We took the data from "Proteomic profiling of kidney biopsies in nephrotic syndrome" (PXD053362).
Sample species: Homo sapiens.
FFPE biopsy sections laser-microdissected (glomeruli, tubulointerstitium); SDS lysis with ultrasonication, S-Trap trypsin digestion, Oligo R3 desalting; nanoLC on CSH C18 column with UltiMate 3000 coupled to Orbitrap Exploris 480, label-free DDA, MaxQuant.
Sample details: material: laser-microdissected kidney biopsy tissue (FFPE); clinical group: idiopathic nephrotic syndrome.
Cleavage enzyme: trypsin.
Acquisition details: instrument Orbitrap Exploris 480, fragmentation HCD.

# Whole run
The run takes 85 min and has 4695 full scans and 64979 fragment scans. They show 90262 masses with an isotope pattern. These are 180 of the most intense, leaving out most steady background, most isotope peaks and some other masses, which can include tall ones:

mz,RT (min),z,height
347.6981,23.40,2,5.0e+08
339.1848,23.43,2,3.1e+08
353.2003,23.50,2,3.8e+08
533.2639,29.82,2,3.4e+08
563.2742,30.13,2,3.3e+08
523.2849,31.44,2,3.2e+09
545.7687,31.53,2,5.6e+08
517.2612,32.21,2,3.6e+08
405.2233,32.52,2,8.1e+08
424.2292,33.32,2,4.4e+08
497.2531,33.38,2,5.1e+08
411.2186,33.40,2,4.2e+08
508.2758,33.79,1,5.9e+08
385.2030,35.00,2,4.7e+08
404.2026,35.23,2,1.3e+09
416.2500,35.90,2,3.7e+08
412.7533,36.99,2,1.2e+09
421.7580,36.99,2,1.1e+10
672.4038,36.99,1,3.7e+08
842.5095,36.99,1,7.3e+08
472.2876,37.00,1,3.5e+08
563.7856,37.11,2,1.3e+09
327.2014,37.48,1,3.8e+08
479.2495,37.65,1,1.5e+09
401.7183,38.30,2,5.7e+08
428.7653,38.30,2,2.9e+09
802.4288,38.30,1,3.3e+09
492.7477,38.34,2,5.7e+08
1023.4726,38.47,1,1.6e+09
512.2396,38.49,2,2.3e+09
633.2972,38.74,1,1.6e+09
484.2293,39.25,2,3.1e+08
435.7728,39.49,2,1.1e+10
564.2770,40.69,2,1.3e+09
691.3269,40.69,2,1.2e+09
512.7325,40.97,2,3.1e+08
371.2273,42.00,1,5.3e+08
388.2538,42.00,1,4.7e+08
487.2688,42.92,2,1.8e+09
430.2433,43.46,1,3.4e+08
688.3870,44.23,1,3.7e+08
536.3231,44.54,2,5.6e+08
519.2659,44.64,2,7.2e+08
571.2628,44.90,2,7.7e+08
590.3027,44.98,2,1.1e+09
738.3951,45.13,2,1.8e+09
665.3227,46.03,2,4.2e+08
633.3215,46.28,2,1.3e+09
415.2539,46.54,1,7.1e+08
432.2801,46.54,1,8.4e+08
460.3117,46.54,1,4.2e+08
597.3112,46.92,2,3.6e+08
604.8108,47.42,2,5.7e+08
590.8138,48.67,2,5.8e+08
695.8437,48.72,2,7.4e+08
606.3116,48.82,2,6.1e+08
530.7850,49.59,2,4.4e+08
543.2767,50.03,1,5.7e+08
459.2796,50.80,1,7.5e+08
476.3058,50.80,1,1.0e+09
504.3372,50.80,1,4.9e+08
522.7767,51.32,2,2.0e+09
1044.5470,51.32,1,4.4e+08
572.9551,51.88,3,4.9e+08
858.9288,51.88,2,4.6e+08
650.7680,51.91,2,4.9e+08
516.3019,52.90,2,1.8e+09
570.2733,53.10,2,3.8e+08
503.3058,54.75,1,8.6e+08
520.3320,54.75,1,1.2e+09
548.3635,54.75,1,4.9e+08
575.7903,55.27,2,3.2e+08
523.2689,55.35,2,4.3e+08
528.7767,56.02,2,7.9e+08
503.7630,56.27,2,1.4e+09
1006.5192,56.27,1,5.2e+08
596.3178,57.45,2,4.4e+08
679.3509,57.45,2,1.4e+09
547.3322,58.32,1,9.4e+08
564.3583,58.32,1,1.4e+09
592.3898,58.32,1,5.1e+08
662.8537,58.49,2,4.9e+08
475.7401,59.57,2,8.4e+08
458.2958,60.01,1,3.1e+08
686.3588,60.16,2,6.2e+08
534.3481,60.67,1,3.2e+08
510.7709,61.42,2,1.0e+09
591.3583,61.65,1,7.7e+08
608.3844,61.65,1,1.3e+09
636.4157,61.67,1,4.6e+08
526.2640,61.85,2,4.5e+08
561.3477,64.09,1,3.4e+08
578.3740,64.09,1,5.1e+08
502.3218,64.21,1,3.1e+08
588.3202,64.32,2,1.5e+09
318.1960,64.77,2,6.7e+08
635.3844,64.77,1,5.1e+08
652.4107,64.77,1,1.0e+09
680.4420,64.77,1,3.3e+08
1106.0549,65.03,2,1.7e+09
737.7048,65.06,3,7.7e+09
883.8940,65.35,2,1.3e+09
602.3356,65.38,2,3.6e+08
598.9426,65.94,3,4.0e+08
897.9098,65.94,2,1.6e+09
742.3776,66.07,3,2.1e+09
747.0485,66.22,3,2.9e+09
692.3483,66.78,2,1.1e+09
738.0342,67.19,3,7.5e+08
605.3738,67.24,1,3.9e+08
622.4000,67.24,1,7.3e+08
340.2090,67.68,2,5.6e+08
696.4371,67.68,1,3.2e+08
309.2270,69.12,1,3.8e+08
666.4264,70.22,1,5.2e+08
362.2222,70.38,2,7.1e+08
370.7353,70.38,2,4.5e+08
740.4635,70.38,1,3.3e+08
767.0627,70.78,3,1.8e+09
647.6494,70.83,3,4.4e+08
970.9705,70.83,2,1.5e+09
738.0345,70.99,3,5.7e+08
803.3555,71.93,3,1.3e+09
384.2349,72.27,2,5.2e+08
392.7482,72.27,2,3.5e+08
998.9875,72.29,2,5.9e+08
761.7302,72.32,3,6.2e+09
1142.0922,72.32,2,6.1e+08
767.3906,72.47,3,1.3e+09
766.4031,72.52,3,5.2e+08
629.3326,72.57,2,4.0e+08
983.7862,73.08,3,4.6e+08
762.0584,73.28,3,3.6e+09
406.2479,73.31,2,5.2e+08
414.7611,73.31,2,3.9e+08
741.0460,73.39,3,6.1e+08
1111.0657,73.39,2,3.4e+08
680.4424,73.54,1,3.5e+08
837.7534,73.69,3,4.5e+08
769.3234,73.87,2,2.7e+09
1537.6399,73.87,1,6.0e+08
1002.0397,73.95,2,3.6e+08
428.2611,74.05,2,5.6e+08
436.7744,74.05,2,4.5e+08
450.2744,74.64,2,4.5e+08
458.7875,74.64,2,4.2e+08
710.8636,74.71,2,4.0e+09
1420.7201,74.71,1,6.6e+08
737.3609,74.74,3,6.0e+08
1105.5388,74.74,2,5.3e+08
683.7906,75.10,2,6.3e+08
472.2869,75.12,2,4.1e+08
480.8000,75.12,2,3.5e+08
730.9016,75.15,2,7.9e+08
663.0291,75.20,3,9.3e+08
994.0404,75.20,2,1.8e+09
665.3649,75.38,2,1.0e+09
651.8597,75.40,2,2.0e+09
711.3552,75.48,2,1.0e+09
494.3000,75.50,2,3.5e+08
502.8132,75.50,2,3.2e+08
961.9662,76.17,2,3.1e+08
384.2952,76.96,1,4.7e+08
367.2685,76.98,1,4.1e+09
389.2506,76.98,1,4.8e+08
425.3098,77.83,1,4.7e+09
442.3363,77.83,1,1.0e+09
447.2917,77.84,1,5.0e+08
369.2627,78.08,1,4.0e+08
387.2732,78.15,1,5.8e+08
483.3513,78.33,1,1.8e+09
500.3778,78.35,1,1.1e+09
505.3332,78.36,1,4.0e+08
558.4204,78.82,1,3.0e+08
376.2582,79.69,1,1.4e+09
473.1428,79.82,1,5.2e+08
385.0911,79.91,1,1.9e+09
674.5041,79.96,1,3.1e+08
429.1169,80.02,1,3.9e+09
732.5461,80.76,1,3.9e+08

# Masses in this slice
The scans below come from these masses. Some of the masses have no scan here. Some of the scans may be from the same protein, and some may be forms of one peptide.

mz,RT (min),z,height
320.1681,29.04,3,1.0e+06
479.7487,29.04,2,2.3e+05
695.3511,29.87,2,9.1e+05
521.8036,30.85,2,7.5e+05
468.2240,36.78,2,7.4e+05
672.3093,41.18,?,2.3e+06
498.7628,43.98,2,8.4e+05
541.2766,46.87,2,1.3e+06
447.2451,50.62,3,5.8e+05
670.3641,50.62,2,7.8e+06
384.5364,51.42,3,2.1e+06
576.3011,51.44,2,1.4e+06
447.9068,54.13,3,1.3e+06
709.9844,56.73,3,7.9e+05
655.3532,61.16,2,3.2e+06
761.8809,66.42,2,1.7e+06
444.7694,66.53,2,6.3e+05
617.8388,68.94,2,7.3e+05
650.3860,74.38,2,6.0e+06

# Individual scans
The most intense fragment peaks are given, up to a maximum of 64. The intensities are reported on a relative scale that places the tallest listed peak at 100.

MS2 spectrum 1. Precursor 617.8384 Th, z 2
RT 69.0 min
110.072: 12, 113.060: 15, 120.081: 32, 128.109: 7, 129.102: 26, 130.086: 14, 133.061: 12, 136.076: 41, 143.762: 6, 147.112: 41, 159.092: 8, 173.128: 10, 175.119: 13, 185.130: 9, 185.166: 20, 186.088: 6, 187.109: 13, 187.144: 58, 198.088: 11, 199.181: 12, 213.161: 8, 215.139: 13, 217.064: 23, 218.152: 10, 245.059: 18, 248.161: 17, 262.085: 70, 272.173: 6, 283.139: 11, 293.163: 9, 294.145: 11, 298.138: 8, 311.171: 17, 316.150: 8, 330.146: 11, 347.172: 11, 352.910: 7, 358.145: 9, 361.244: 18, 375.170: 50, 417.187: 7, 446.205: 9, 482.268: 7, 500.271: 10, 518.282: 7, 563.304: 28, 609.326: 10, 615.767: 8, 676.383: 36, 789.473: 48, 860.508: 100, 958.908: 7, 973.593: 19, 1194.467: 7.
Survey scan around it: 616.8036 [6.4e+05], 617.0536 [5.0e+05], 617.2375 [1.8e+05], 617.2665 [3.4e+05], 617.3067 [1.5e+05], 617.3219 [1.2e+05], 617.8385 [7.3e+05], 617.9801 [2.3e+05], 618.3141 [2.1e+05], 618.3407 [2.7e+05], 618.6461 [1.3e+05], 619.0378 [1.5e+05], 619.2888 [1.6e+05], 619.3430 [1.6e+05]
Leading candidate: M[+15.9949]NIALLSDLTK, firm, 99%
Protein: Thioredoxin-dependent peroxide reductase, mitochondrial (PRDX3, P30048)
What each peak is: y1-H2O = 129.102; y1-NH3 = 130.086; y1 = 147.112; IA internal = 185.130; LT-CO internal = 187.144; b2-CH4SO = 198.088; LT internal = 215.139; b2-NH3 = 245.059; y2 = 248.161; b2 = 262.085; LSD-H2O internal = 298.138; b3-CH4SO = 311.171; LSD internal = 316.150; a3 = 347.172; b3-NH3 = 358.145; y3 = 361.244; b3 = 375.170; b4 = 446.205; y5 = 563.304; p-NH3^2 = 609.326; y6 = 676.383; y7 = 789.473; y8 = 860.508; y9 = 973.593

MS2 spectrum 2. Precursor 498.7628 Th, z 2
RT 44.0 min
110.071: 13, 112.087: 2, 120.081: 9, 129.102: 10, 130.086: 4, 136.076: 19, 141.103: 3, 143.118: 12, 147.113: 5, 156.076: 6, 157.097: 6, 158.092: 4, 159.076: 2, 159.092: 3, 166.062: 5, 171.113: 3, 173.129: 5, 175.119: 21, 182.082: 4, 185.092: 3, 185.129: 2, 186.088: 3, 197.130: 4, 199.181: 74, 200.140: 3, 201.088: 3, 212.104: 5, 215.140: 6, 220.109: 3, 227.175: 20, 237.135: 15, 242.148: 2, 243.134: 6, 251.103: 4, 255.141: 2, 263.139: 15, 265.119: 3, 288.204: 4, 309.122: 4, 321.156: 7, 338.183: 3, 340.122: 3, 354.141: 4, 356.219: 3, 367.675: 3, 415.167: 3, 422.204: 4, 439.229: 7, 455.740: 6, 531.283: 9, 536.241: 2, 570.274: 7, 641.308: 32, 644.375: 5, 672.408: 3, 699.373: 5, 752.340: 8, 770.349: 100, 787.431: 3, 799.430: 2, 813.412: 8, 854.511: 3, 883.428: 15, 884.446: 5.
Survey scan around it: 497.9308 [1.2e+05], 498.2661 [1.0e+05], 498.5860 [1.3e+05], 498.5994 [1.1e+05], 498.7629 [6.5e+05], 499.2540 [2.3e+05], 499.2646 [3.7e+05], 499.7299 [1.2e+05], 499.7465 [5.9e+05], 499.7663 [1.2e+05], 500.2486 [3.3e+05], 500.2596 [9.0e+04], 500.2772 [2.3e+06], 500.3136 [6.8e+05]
Leading candidate: LIEAMTYR, firm, 99%
Protein: 2-oxoisovalerate dehydrogenase subunit alpha, mitochondrial (BCKDHA, P12694)
What each peak is: imm R-NH3 = 112.087; imm Y = 136.076; y1-NH3 = 158.092; y1 = 175.119; a2 = 199.181; EA internal = 201.088; IE-CO internal = 215.140; b2 = 227.175; IE internal = 243.134; TY internal = 265.119; y5^2 = 321.156; y2 = 338.183; b3 = 356.219; y3-NH3 = 422.204; y3 = 439.229; y4 = 570.274; y5 = 641.308; y6-H2O = 752.340; y6 = 770.349; y7 = 883.428

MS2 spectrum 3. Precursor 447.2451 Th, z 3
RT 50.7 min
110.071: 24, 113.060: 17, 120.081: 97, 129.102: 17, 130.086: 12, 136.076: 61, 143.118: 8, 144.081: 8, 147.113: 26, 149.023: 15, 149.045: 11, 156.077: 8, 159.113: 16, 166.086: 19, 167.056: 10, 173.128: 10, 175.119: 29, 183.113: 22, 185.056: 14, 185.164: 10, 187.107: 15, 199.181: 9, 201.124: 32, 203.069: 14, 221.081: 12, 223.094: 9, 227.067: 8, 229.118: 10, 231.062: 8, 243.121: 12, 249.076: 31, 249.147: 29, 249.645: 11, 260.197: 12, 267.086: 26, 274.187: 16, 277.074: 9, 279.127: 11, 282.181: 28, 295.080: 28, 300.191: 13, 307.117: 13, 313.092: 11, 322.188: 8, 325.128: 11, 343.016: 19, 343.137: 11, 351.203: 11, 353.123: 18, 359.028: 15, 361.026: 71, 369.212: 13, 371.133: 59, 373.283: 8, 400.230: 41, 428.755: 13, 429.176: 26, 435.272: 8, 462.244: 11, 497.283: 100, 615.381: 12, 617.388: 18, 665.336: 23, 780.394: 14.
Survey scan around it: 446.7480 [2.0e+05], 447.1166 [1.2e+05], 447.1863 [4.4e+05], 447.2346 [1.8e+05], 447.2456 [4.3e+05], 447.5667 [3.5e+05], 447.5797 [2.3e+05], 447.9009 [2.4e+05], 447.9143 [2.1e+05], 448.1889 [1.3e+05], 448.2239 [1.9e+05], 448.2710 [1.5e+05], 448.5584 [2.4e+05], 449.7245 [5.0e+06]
Leading candidate: LSVISVEDPPQR, good, 90%
Protein: Electron transfer flavoprotein subunit beta (ETFB, P38117)
What each peak is: a2 = 173.128; y1 = 175.119; b2-H2O = 183.113; b2 = 201.124; y4^2 = 249.147; b3-H2O = 282.181; b3 = 300.191; y3 = 400.230; y4 = 497.283

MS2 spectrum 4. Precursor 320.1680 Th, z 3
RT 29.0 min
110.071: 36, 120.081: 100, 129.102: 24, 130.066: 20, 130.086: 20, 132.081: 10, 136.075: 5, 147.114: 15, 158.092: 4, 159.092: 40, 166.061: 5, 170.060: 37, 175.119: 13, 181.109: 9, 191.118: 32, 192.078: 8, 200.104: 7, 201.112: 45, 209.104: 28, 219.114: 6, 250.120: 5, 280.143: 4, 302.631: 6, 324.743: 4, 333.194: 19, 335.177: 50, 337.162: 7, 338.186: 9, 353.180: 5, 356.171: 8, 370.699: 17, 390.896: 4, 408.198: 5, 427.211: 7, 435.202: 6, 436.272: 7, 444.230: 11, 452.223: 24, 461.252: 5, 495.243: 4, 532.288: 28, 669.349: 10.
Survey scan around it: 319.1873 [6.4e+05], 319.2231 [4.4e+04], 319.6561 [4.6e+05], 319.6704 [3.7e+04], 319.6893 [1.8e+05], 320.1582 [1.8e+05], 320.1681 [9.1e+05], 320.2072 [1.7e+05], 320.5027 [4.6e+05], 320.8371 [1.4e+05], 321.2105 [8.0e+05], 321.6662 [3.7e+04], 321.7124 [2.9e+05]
Leading candidate: AFAHAQWK, firm, 99%
Protein: UDP-glucuronosyltransferase 1A9 (UGT1A9, O60656)
What each peak is: imm H = 110.071; imm F = 120.081; y1-H2O = 129.102; y1-NH3 = 130.086; y1 = 147.114; imm W = 159.092; AH-CO internal = 181.109; a2 = 191.118; AQ internal = 200.104; AH internal = 209.104; b2 = 219.114; AHA internal = 280.143; y2 = 333.194; y5^2 = 335.177; HAQ internal = 337.162; FAH internal = 356.171; y6^2 = 370.699; AHAQ internal = 408.198; b4 = 427.211; y7^2 = 444.230; y3 = 461.252; y4 = 532.288; y5 = 669.349

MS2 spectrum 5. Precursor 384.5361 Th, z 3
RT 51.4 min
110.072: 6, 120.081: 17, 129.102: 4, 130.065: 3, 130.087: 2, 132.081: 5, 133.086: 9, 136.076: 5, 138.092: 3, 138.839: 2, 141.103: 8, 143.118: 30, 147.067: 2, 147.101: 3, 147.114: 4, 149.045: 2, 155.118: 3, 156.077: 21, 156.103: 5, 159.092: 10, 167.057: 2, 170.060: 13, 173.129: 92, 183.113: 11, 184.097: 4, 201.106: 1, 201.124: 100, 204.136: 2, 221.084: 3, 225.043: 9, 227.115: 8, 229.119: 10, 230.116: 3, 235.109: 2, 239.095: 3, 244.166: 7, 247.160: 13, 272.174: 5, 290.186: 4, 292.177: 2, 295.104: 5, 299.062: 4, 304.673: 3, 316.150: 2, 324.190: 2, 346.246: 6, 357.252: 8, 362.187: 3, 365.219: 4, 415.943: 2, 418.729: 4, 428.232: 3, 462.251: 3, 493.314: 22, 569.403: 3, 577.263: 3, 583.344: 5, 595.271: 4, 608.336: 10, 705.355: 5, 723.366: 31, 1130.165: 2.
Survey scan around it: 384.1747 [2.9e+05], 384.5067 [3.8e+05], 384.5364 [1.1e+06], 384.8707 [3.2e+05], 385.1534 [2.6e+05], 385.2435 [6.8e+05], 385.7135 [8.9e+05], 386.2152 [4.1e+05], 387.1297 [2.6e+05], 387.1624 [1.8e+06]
Leading candidate: DLSLDDFK[+14.0157]GK, good, 90%
Protein: Thioredoxin-dependent peroxide reductase, mitochondrial (PRDX3, P30048)
What each peak is: imm F = 120.081; y1-H2O = 129.102; y1-NH3 = 130.087; y1 = 147.114; a2 = 201.124; y2 = 204.136; b2 = 229.119; y4^2 = 247.160; FK[+14.0157] internal = 290.186; y5^2 = 304.673; b3 = 316.150; y3 = 346.246; y6^2 = 362.187; y7^2 = 418.729; y8^2 = 462.251; y4 = 493.314; y5 = 608.336; y6-H2O = 705.355; y6 = 723.366

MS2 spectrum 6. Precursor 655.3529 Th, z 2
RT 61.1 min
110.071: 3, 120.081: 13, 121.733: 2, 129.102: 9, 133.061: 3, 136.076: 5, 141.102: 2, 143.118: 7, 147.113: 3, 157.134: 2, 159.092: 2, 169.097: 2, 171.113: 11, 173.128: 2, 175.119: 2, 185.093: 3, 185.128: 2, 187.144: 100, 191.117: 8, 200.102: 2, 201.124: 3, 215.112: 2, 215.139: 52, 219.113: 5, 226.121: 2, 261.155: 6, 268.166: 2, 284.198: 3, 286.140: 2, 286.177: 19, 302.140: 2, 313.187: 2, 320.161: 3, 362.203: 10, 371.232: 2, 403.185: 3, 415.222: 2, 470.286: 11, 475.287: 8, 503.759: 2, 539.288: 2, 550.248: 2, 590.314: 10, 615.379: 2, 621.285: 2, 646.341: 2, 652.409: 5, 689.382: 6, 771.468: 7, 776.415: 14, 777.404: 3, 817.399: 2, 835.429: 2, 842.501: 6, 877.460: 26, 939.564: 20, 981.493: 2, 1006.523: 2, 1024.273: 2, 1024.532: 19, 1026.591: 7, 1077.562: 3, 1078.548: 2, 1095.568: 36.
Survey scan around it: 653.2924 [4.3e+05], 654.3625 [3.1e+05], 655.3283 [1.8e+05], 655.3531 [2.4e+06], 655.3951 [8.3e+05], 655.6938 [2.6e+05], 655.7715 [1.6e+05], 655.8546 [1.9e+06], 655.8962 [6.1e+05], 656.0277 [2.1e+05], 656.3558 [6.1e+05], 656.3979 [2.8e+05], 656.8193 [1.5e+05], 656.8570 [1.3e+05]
Leading candidate: TLAFTSVDLTNK, firm, 99%
Protein: Acyl-coenzyme A thioesterase 13 (ACOT13, Q9NPJ3)
What each peak is: imm F = 120.081; y1-H2O = 129.102; y1 = 147.113; LA-CO internal = 157.134; LA internal = 185.128; a2 = 187.144; AF-CO internal = 191.117; b2 = 215.139; AF internal = 219.113; y2 = 261.155; b3-H2O = 268.166; b3 = 286.177; AFT internal = 320.161; y3 = 362.203; TSVD internal = 403.185; SVDL internal = 415.222; y4 = 475.287; y9-H2O^2 = 503.759; y10-H2O^2 = 539.288; y5 = 590.314; p-H2O^2 = 646.341; y6 = 689.382; y7 = 776.415; y8 = 877.460; y9-H2O = 1006.523; y9 = 1024.532; y10-H2O = 1077.562; y10-NH3 = 1078.548; y10 = 1095.568

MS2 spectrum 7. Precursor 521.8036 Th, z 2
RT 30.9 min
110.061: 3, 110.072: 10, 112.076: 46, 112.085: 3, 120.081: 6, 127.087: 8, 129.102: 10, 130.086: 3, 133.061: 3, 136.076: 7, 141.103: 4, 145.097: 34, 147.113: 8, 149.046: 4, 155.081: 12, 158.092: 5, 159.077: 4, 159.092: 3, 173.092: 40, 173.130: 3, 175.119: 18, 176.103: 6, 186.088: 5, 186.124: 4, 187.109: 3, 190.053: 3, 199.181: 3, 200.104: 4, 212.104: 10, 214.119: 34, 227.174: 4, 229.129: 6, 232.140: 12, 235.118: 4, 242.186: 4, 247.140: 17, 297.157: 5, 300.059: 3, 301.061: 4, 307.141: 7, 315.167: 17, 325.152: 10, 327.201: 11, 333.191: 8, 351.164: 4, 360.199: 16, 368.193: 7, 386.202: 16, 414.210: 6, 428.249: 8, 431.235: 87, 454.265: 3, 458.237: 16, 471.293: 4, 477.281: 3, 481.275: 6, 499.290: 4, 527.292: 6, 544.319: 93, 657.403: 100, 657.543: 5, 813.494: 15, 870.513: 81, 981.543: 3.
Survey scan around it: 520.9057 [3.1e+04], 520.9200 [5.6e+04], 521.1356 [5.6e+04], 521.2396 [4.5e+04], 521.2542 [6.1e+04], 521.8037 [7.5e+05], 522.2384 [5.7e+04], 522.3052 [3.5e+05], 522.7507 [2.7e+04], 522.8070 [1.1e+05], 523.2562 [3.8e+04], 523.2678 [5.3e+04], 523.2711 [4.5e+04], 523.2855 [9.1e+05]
Leading candidate: ATGK[+27.9949]LIAQGR, good, 90%
Protein: Acyl-coenzyme A thioesterase 13 (ACOT13, Q9NPJ3)
What each peak is: a2 = 145.097; b2-H2O = 155.081; y1-NH3 = 158.092; TG internal = 159.077; b2 = 173.092; y1 = 175.119; QG internal = 186.088; GK[+27.9949]-CO internal = 186.124; LI-CO internal = 199.181; AQ internal = 200.104; b3-H2O = 212.104; GK[+27.9949] internal = 214.119; LI internal = 227.174; y2 = 232.140; TGK[+27.9949]-H2O internal = 297.157; TGK[+27.9949] internal = 315.167; GK[+27.9949]L internal = 327.201; y3 = 360.199; b4-H2O = 368.193; b4 = 386.202; y4-NH3 = 414.210; TGK[+27.9949]L internal = 428.249; y4 = 431.235; a5 = 471.293; y9-H2O^2 = 477.281; b5-H2O = 481.275; b5 = 499.290; y5-NH3 = 527.292; y5 = 544.319; y6 = 657.403; y7 = 813.494; y8 = 870.513

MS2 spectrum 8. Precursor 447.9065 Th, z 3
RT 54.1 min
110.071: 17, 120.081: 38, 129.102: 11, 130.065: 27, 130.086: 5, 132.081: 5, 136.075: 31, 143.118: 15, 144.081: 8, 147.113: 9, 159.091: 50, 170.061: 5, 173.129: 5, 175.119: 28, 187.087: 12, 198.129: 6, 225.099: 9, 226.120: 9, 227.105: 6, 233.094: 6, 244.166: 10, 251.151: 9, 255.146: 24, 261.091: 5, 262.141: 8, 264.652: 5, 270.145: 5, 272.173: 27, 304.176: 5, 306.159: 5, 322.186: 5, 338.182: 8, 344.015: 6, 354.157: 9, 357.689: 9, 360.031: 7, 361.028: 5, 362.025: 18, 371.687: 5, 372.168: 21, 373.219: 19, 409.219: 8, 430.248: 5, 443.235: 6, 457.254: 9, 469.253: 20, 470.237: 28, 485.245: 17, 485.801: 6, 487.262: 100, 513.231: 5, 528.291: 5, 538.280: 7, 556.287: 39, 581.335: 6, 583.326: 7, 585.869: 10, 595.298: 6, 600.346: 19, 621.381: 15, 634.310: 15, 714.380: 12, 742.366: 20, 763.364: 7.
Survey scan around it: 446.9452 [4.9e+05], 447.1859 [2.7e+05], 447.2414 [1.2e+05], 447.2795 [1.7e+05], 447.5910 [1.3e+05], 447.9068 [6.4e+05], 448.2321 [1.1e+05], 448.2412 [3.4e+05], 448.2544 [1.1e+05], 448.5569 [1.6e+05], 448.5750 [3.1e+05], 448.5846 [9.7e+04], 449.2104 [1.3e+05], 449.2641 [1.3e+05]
Leading candidate: FSHLAWINTPR, firm, 99%
Protein: Thioredoxin-dependent peroxide reductase, mitochondrial (PRDX3, P30048)
What each peak is: imm H = 110.071; imm F = 120.081; imm W = 159.091; y1 = 175.119; SH internal = 225.099; HL internal = 251.151; y2-NH3 = 255.146; y2 = 272.173; HLA internal = 322.186; SHL internal = 338.182; b3-H2O = 354.157; b6^2 = 371.687; b3 = 372.168; y3 = 373.219; SHLA internal = 409.219; a4 = 457.254; y4-H2O = 469.253; y4-NH3 = 470.237; b4 = 485.245; y4 = 487.262; a5 = 528.291; b5-H2O = 538.280; b5 = 556.287; y5 = 600.346; b6 = 742.366

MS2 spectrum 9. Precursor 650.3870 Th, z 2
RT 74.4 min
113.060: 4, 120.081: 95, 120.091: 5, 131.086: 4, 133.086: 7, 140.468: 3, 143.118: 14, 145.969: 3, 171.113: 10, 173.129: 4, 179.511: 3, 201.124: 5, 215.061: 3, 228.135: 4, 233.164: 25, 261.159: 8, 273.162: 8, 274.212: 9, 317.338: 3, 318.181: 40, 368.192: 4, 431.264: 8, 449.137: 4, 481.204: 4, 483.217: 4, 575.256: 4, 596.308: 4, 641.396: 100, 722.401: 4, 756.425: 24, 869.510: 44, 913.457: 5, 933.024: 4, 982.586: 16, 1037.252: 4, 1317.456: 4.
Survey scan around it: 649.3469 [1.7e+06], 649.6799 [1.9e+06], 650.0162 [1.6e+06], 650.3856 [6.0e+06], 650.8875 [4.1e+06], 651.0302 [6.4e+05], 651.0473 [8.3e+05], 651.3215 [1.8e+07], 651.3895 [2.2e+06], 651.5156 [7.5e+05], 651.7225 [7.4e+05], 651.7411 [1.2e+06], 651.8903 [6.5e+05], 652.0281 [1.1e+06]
Leading candidate: no peptide assigned

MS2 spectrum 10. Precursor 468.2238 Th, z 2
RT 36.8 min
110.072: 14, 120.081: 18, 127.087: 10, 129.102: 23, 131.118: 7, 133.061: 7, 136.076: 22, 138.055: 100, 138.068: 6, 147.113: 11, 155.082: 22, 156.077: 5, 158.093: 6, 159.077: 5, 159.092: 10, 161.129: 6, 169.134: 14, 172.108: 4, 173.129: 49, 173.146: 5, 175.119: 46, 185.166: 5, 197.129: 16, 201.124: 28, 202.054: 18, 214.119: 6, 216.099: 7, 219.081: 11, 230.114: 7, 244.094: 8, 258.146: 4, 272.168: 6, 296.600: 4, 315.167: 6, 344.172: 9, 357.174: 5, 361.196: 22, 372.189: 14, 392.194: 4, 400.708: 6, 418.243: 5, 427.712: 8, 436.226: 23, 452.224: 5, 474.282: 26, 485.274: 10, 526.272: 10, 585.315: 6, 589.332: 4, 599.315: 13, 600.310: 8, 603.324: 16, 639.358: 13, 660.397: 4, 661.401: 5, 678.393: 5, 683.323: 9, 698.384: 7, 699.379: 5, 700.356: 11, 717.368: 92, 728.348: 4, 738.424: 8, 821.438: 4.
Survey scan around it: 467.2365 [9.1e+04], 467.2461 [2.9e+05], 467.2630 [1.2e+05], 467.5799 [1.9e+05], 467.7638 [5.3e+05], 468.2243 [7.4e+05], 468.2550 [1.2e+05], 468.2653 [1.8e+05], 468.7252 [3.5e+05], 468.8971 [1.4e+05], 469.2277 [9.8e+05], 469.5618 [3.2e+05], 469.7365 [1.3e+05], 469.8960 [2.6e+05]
Leading candidate: AM[+15.9949]NELWR, firm, 99%
Protein: N-acylglucosamine 2-epimerase (RENBP, P51606)
What each peak is: b2-CH4SO = 155.082; y1-NH3 = 158.093; imm W = 159.092; y1 = 175.119; b2 = 219.081; y2-NH3 = 344.172; NEL internal = 357.174; y2 = 361.196; p-CH4SO^2 = 436.226; y3 = 474.282; y4-H2O = 585.315; y4 = 603.324; y5 = 717.368

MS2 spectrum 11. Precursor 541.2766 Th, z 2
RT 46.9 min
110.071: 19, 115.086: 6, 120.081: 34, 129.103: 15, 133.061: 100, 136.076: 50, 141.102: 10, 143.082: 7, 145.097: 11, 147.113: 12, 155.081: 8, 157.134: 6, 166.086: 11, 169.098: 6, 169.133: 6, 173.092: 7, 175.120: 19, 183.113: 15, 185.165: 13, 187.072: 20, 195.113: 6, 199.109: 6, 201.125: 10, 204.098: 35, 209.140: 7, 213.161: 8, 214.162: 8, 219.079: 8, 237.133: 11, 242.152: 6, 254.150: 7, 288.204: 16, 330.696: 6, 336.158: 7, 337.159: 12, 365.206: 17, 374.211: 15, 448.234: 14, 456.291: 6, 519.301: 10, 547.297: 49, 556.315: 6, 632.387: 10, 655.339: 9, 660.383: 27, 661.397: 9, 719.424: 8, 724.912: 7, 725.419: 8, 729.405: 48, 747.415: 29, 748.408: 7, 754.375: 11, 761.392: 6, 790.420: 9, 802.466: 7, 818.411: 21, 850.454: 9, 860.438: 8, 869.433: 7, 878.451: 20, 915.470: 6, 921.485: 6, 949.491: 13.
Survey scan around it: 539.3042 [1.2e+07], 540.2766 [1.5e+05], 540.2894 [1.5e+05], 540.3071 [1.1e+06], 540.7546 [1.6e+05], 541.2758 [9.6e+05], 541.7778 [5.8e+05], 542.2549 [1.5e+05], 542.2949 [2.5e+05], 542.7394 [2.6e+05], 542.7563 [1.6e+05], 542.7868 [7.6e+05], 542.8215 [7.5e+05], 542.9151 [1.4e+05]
Leading candidate: HVGPGVLSMAN, firm, 99%
Protein: Peptidyl-prolyl cis-trans isomerase F, mitochondrial (PPIF, P30405)
What each peak is: imm H = 110.071; y1 = 133.061; GP internal = 155.081; LS-H2O internal = 183.113; VL-CO internal = 185.165; y2-NH3 = 187.072; LS internal = 201.125; y2 = 204.098; a2 = 209.140; VL internal = 213.161; SM internal = 219.079; b2 = 237.133; VGP internal = 254.150; b7^2 = 330.696; b8-H2O^2 = 365.206; b8^2 = 374.211; b5 = 448.234; a6 = 519.301; b6 = 547.297; a7 = 632.387; b7 = 660.383; a8 = 719.424; b8-H2O = 729.405; b8 = 747.415; b9-H2O = 860.438; b9 = 878.451; b10 = 949.491

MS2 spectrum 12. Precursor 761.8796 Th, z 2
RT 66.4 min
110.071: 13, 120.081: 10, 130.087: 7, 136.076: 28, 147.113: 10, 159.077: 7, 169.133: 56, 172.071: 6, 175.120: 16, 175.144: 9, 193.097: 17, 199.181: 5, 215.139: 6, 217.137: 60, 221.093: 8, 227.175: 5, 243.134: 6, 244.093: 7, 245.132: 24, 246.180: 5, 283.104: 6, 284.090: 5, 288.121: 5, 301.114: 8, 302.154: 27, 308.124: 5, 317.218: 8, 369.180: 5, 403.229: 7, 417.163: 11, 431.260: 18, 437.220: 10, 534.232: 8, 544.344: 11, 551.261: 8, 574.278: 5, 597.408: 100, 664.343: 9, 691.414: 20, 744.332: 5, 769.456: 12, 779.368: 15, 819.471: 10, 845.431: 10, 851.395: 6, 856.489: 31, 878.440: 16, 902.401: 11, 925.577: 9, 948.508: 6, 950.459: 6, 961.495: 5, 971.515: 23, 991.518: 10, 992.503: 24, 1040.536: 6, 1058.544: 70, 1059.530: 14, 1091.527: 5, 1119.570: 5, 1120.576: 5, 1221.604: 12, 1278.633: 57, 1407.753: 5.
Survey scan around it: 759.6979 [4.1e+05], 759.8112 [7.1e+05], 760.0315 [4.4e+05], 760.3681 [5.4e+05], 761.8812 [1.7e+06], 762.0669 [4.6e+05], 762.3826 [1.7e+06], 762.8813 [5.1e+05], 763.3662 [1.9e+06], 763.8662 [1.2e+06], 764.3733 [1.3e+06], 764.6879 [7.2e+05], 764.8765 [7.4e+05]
Leading candidate: LMGYSDSGDPVLLR, firm, 99%
Protein: N-acylglucosamine 2-epimerase (RENBP, P51606)
What each peak is: imm Y = 136.076; y1 = 175.120; GY-CO internal = 193.097; LL-CO internal = 199.181; a2 = 217.137; GY internal = 221.093; LL internal = 227.175; b2 = 245.132; b3 = 302.154; GYS internal = 308.124; b5-H2O = 534.232; y5 = 597.408; y7 = 769.456; y8 = 856.489; y9 = 971.515; y10-H2O = 1040.536; y10 = 1058.544; y11 = 1221.604; y12 = 1278.633

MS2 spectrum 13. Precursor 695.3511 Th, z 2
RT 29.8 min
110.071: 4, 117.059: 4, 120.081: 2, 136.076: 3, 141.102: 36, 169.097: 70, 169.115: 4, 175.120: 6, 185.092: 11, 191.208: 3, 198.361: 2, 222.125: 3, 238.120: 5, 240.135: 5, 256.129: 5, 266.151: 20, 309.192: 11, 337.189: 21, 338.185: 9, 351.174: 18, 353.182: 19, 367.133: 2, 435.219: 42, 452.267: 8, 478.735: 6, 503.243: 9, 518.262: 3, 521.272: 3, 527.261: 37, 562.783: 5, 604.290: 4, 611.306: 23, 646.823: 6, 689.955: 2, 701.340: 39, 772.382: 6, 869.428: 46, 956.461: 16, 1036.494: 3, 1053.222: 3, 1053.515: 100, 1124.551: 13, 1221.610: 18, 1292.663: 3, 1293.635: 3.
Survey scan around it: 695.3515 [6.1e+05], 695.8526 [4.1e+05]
Leading candidate: PAPAPSPAPTPAC[+57.0215]R, firm, 99%
Protein: N-acylglucosamine 2-epimerase (RENBP, P51606)
What each peak is: a2 = 141.102; b2 = 169.097; y1 = 175.120; PS internal = 185.092; APS-H2O internal = 238.120; APA internal = 240.135; APS internal = 256.129; b3 = 266.151; a4 = 309.192; b4 = 337.189; PAPS internal = 353.182; y8^2 = 435.219; y9^2 = 478.735; y4 = 503.243; y10-H2O^2 = 518.262; b6 = 521.272; y10^2 = 527.261; y11^2 = 562.783; y5 = 604.290; y12^2 = 611.306; y13^2 = 646.823; y6 = 701.340; y7 = 772.382; y8 = 869.428; y9 = 956.461; y10-NH3 = 1036.494; y10 = 1053.515; y11 = 1124.551; y12 = 1221.610; y13 = 1292.663

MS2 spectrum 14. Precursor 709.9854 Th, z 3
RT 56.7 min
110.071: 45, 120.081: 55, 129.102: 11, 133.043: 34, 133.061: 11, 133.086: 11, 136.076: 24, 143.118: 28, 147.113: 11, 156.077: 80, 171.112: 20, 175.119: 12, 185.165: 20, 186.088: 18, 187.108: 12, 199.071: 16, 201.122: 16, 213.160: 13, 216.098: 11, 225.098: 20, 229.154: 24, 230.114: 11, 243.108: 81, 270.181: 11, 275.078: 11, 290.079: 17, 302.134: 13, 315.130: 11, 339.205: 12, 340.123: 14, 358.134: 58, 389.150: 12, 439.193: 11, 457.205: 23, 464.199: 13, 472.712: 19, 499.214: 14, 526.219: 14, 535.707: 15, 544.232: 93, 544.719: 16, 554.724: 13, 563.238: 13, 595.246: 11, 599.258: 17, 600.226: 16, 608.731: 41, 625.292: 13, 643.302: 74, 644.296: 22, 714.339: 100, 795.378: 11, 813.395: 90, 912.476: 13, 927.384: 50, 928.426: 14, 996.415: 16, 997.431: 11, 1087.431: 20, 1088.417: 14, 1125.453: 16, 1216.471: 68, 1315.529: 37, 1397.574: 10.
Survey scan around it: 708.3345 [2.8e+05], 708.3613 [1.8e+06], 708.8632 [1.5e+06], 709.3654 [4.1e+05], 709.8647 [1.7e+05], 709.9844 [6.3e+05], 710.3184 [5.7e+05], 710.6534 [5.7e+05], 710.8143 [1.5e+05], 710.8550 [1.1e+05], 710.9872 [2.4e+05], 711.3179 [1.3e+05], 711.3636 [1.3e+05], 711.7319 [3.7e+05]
Leading candidate: ANEFHDVNC[+57.0215]EVVAVSVDSH, firm, 99%
Protein: Thioredoxin-dependent peroxide reductase, mitochondrial (PRDX3, P30048)
What each peak is: imm H = 110.071; imm F = 120.081; imm C(cam) = 133.043; VA-CO internal = 143.118; y1 = 156.077; VA internal = 171.112; b2 = 186.088; VS internal = 187.108; y2-H2O = 225.098; y2 = 243.108; VVA internal = 270.181; NC[+57.0215] internal = 275.078; C[+57.0215]E internal = 290.079; SVD internal = 302.134; b3 = 315.130; y3-H2O = 340.123; y3 = 358.134; C[+57.0215]EV internal = 389.150; y4-H2O = 439.193; y4 = 457.205; b8^2 = 464.199; y5-H2O = 526.219; b9-NH3^2 = 535.707; y5 = 544.232; b5 = 599.258; b10-NH3^2 = 600.226; b10^2 = 608.731; y6-H2O = 625.292; y6 = 643.302; y7 = 714.339; y8 = 813.395; y9 = 912.476; b8 = 927.384; b9 = 1087.431; b10 = 1216.471; b11 = 1315.529; b12-NH3 = 1397.574

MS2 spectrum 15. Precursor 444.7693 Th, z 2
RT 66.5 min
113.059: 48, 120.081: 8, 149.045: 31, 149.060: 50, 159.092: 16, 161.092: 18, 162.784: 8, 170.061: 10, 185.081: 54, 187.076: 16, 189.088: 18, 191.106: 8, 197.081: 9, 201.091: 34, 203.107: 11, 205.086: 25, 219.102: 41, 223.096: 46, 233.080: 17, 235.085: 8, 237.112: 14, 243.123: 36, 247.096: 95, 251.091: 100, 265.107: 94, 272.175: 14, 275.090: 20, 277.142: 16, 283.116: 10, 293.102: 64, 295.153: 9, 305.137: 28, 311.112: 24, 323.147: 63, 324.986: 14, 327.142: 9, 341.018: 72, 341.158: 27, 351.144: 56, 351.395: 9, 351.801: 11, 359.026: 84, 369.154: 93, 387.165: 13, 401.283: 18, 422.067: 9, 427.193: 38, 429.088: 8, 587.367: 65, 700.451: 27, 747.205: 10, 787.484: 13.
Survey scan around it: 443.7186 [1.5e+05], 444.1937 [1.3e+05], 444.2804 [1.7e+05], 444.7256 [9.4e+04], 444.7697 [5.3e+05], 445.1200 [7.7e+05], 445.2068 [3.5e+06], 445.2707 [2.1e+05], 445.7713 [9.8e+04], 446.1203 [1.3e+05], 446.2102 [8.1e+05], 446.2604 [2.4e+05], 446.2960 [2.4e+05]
Leading candidate: TSIWLLR, fair, 80% or anything else, speculative, 20%
Protein: UDP-glucuronosyltransferase 1A9 (UGT1A9, O60656) (or a close relative), if the peptide is right
What each peak is: imm W = 159.092; a2 = 161.092; b2 = 189.088; y3 = 401.283; y4 = 587.367; y5 = 700.451; y6 = 787.484

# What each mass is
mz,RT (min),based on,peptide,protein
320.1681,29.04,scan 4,AFAHAQWK,UGT1A9
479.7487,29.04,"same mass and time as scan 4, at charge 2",AFAHAQWK,UGT1A9
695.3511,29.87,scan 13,PAPAPSPAPTPAC[+57.0215]R,RENBP
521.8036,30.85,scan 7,ATGK[+27.9949]LIAQGR,ACOT13
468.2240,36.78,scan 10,AM[+15.9949]NELWR,RENBP
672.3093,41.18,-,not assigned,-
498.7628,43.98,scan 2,LIEAMTYR,BCKDHA
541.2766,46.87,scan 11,HVGPGVLSMAN,PPIF
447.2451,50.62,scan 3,LSVISVEDPPQR,ETFB
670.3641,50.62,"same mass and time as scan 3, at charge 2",LSVISVEDPPQR,ETFB
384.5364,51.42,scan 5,DLSLDDFK[+14.0157]GK,PRDX3
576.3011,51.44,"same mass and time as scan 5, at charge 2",DLSLDDFK[+14.0157]GK,PRDX3
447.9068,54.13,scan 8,FSHLAWINTPR,PRDX3
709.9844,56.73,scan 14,ANEFHDVNC[+57.0215]EVVAVSVDSH,PRDX3
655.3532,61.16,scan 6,TLAFTSVDLTNK,ACOT13
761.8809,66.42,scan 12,LMGYSDSGDPVLLR,RENBP
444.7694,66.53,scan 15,TSIWLLR (uncertain),"UGT1A9 (or a close relative), if the peptide is right"
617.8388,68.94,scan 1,M[+15.9949]NIALLSDLTK,PRDX3
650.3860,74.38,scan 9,not assigned,-

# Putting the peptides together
- Scans 1, 5, 8 and 14: 4 peptides of Thioredoxin-dependent peroxide reductase, mitochondrial (PRDX3, P30048). These scans cover residues 84-93, 119-148 and 156-166 of its 256 residues.
- Scans 6 and 7: 2 peptides of Acyl-coenzyme A thioesterase 13 (ACOT13, Q9NPJ3). These scans cover residues 112-133 of its 140 residues.
- Scans 10, 12 and 13: 3 peptides of N-acylglucosamine 2-epimerase (RENBP, P51606). These scans cover residues 140-146, 334-347 and 411-424 of its 427 residues.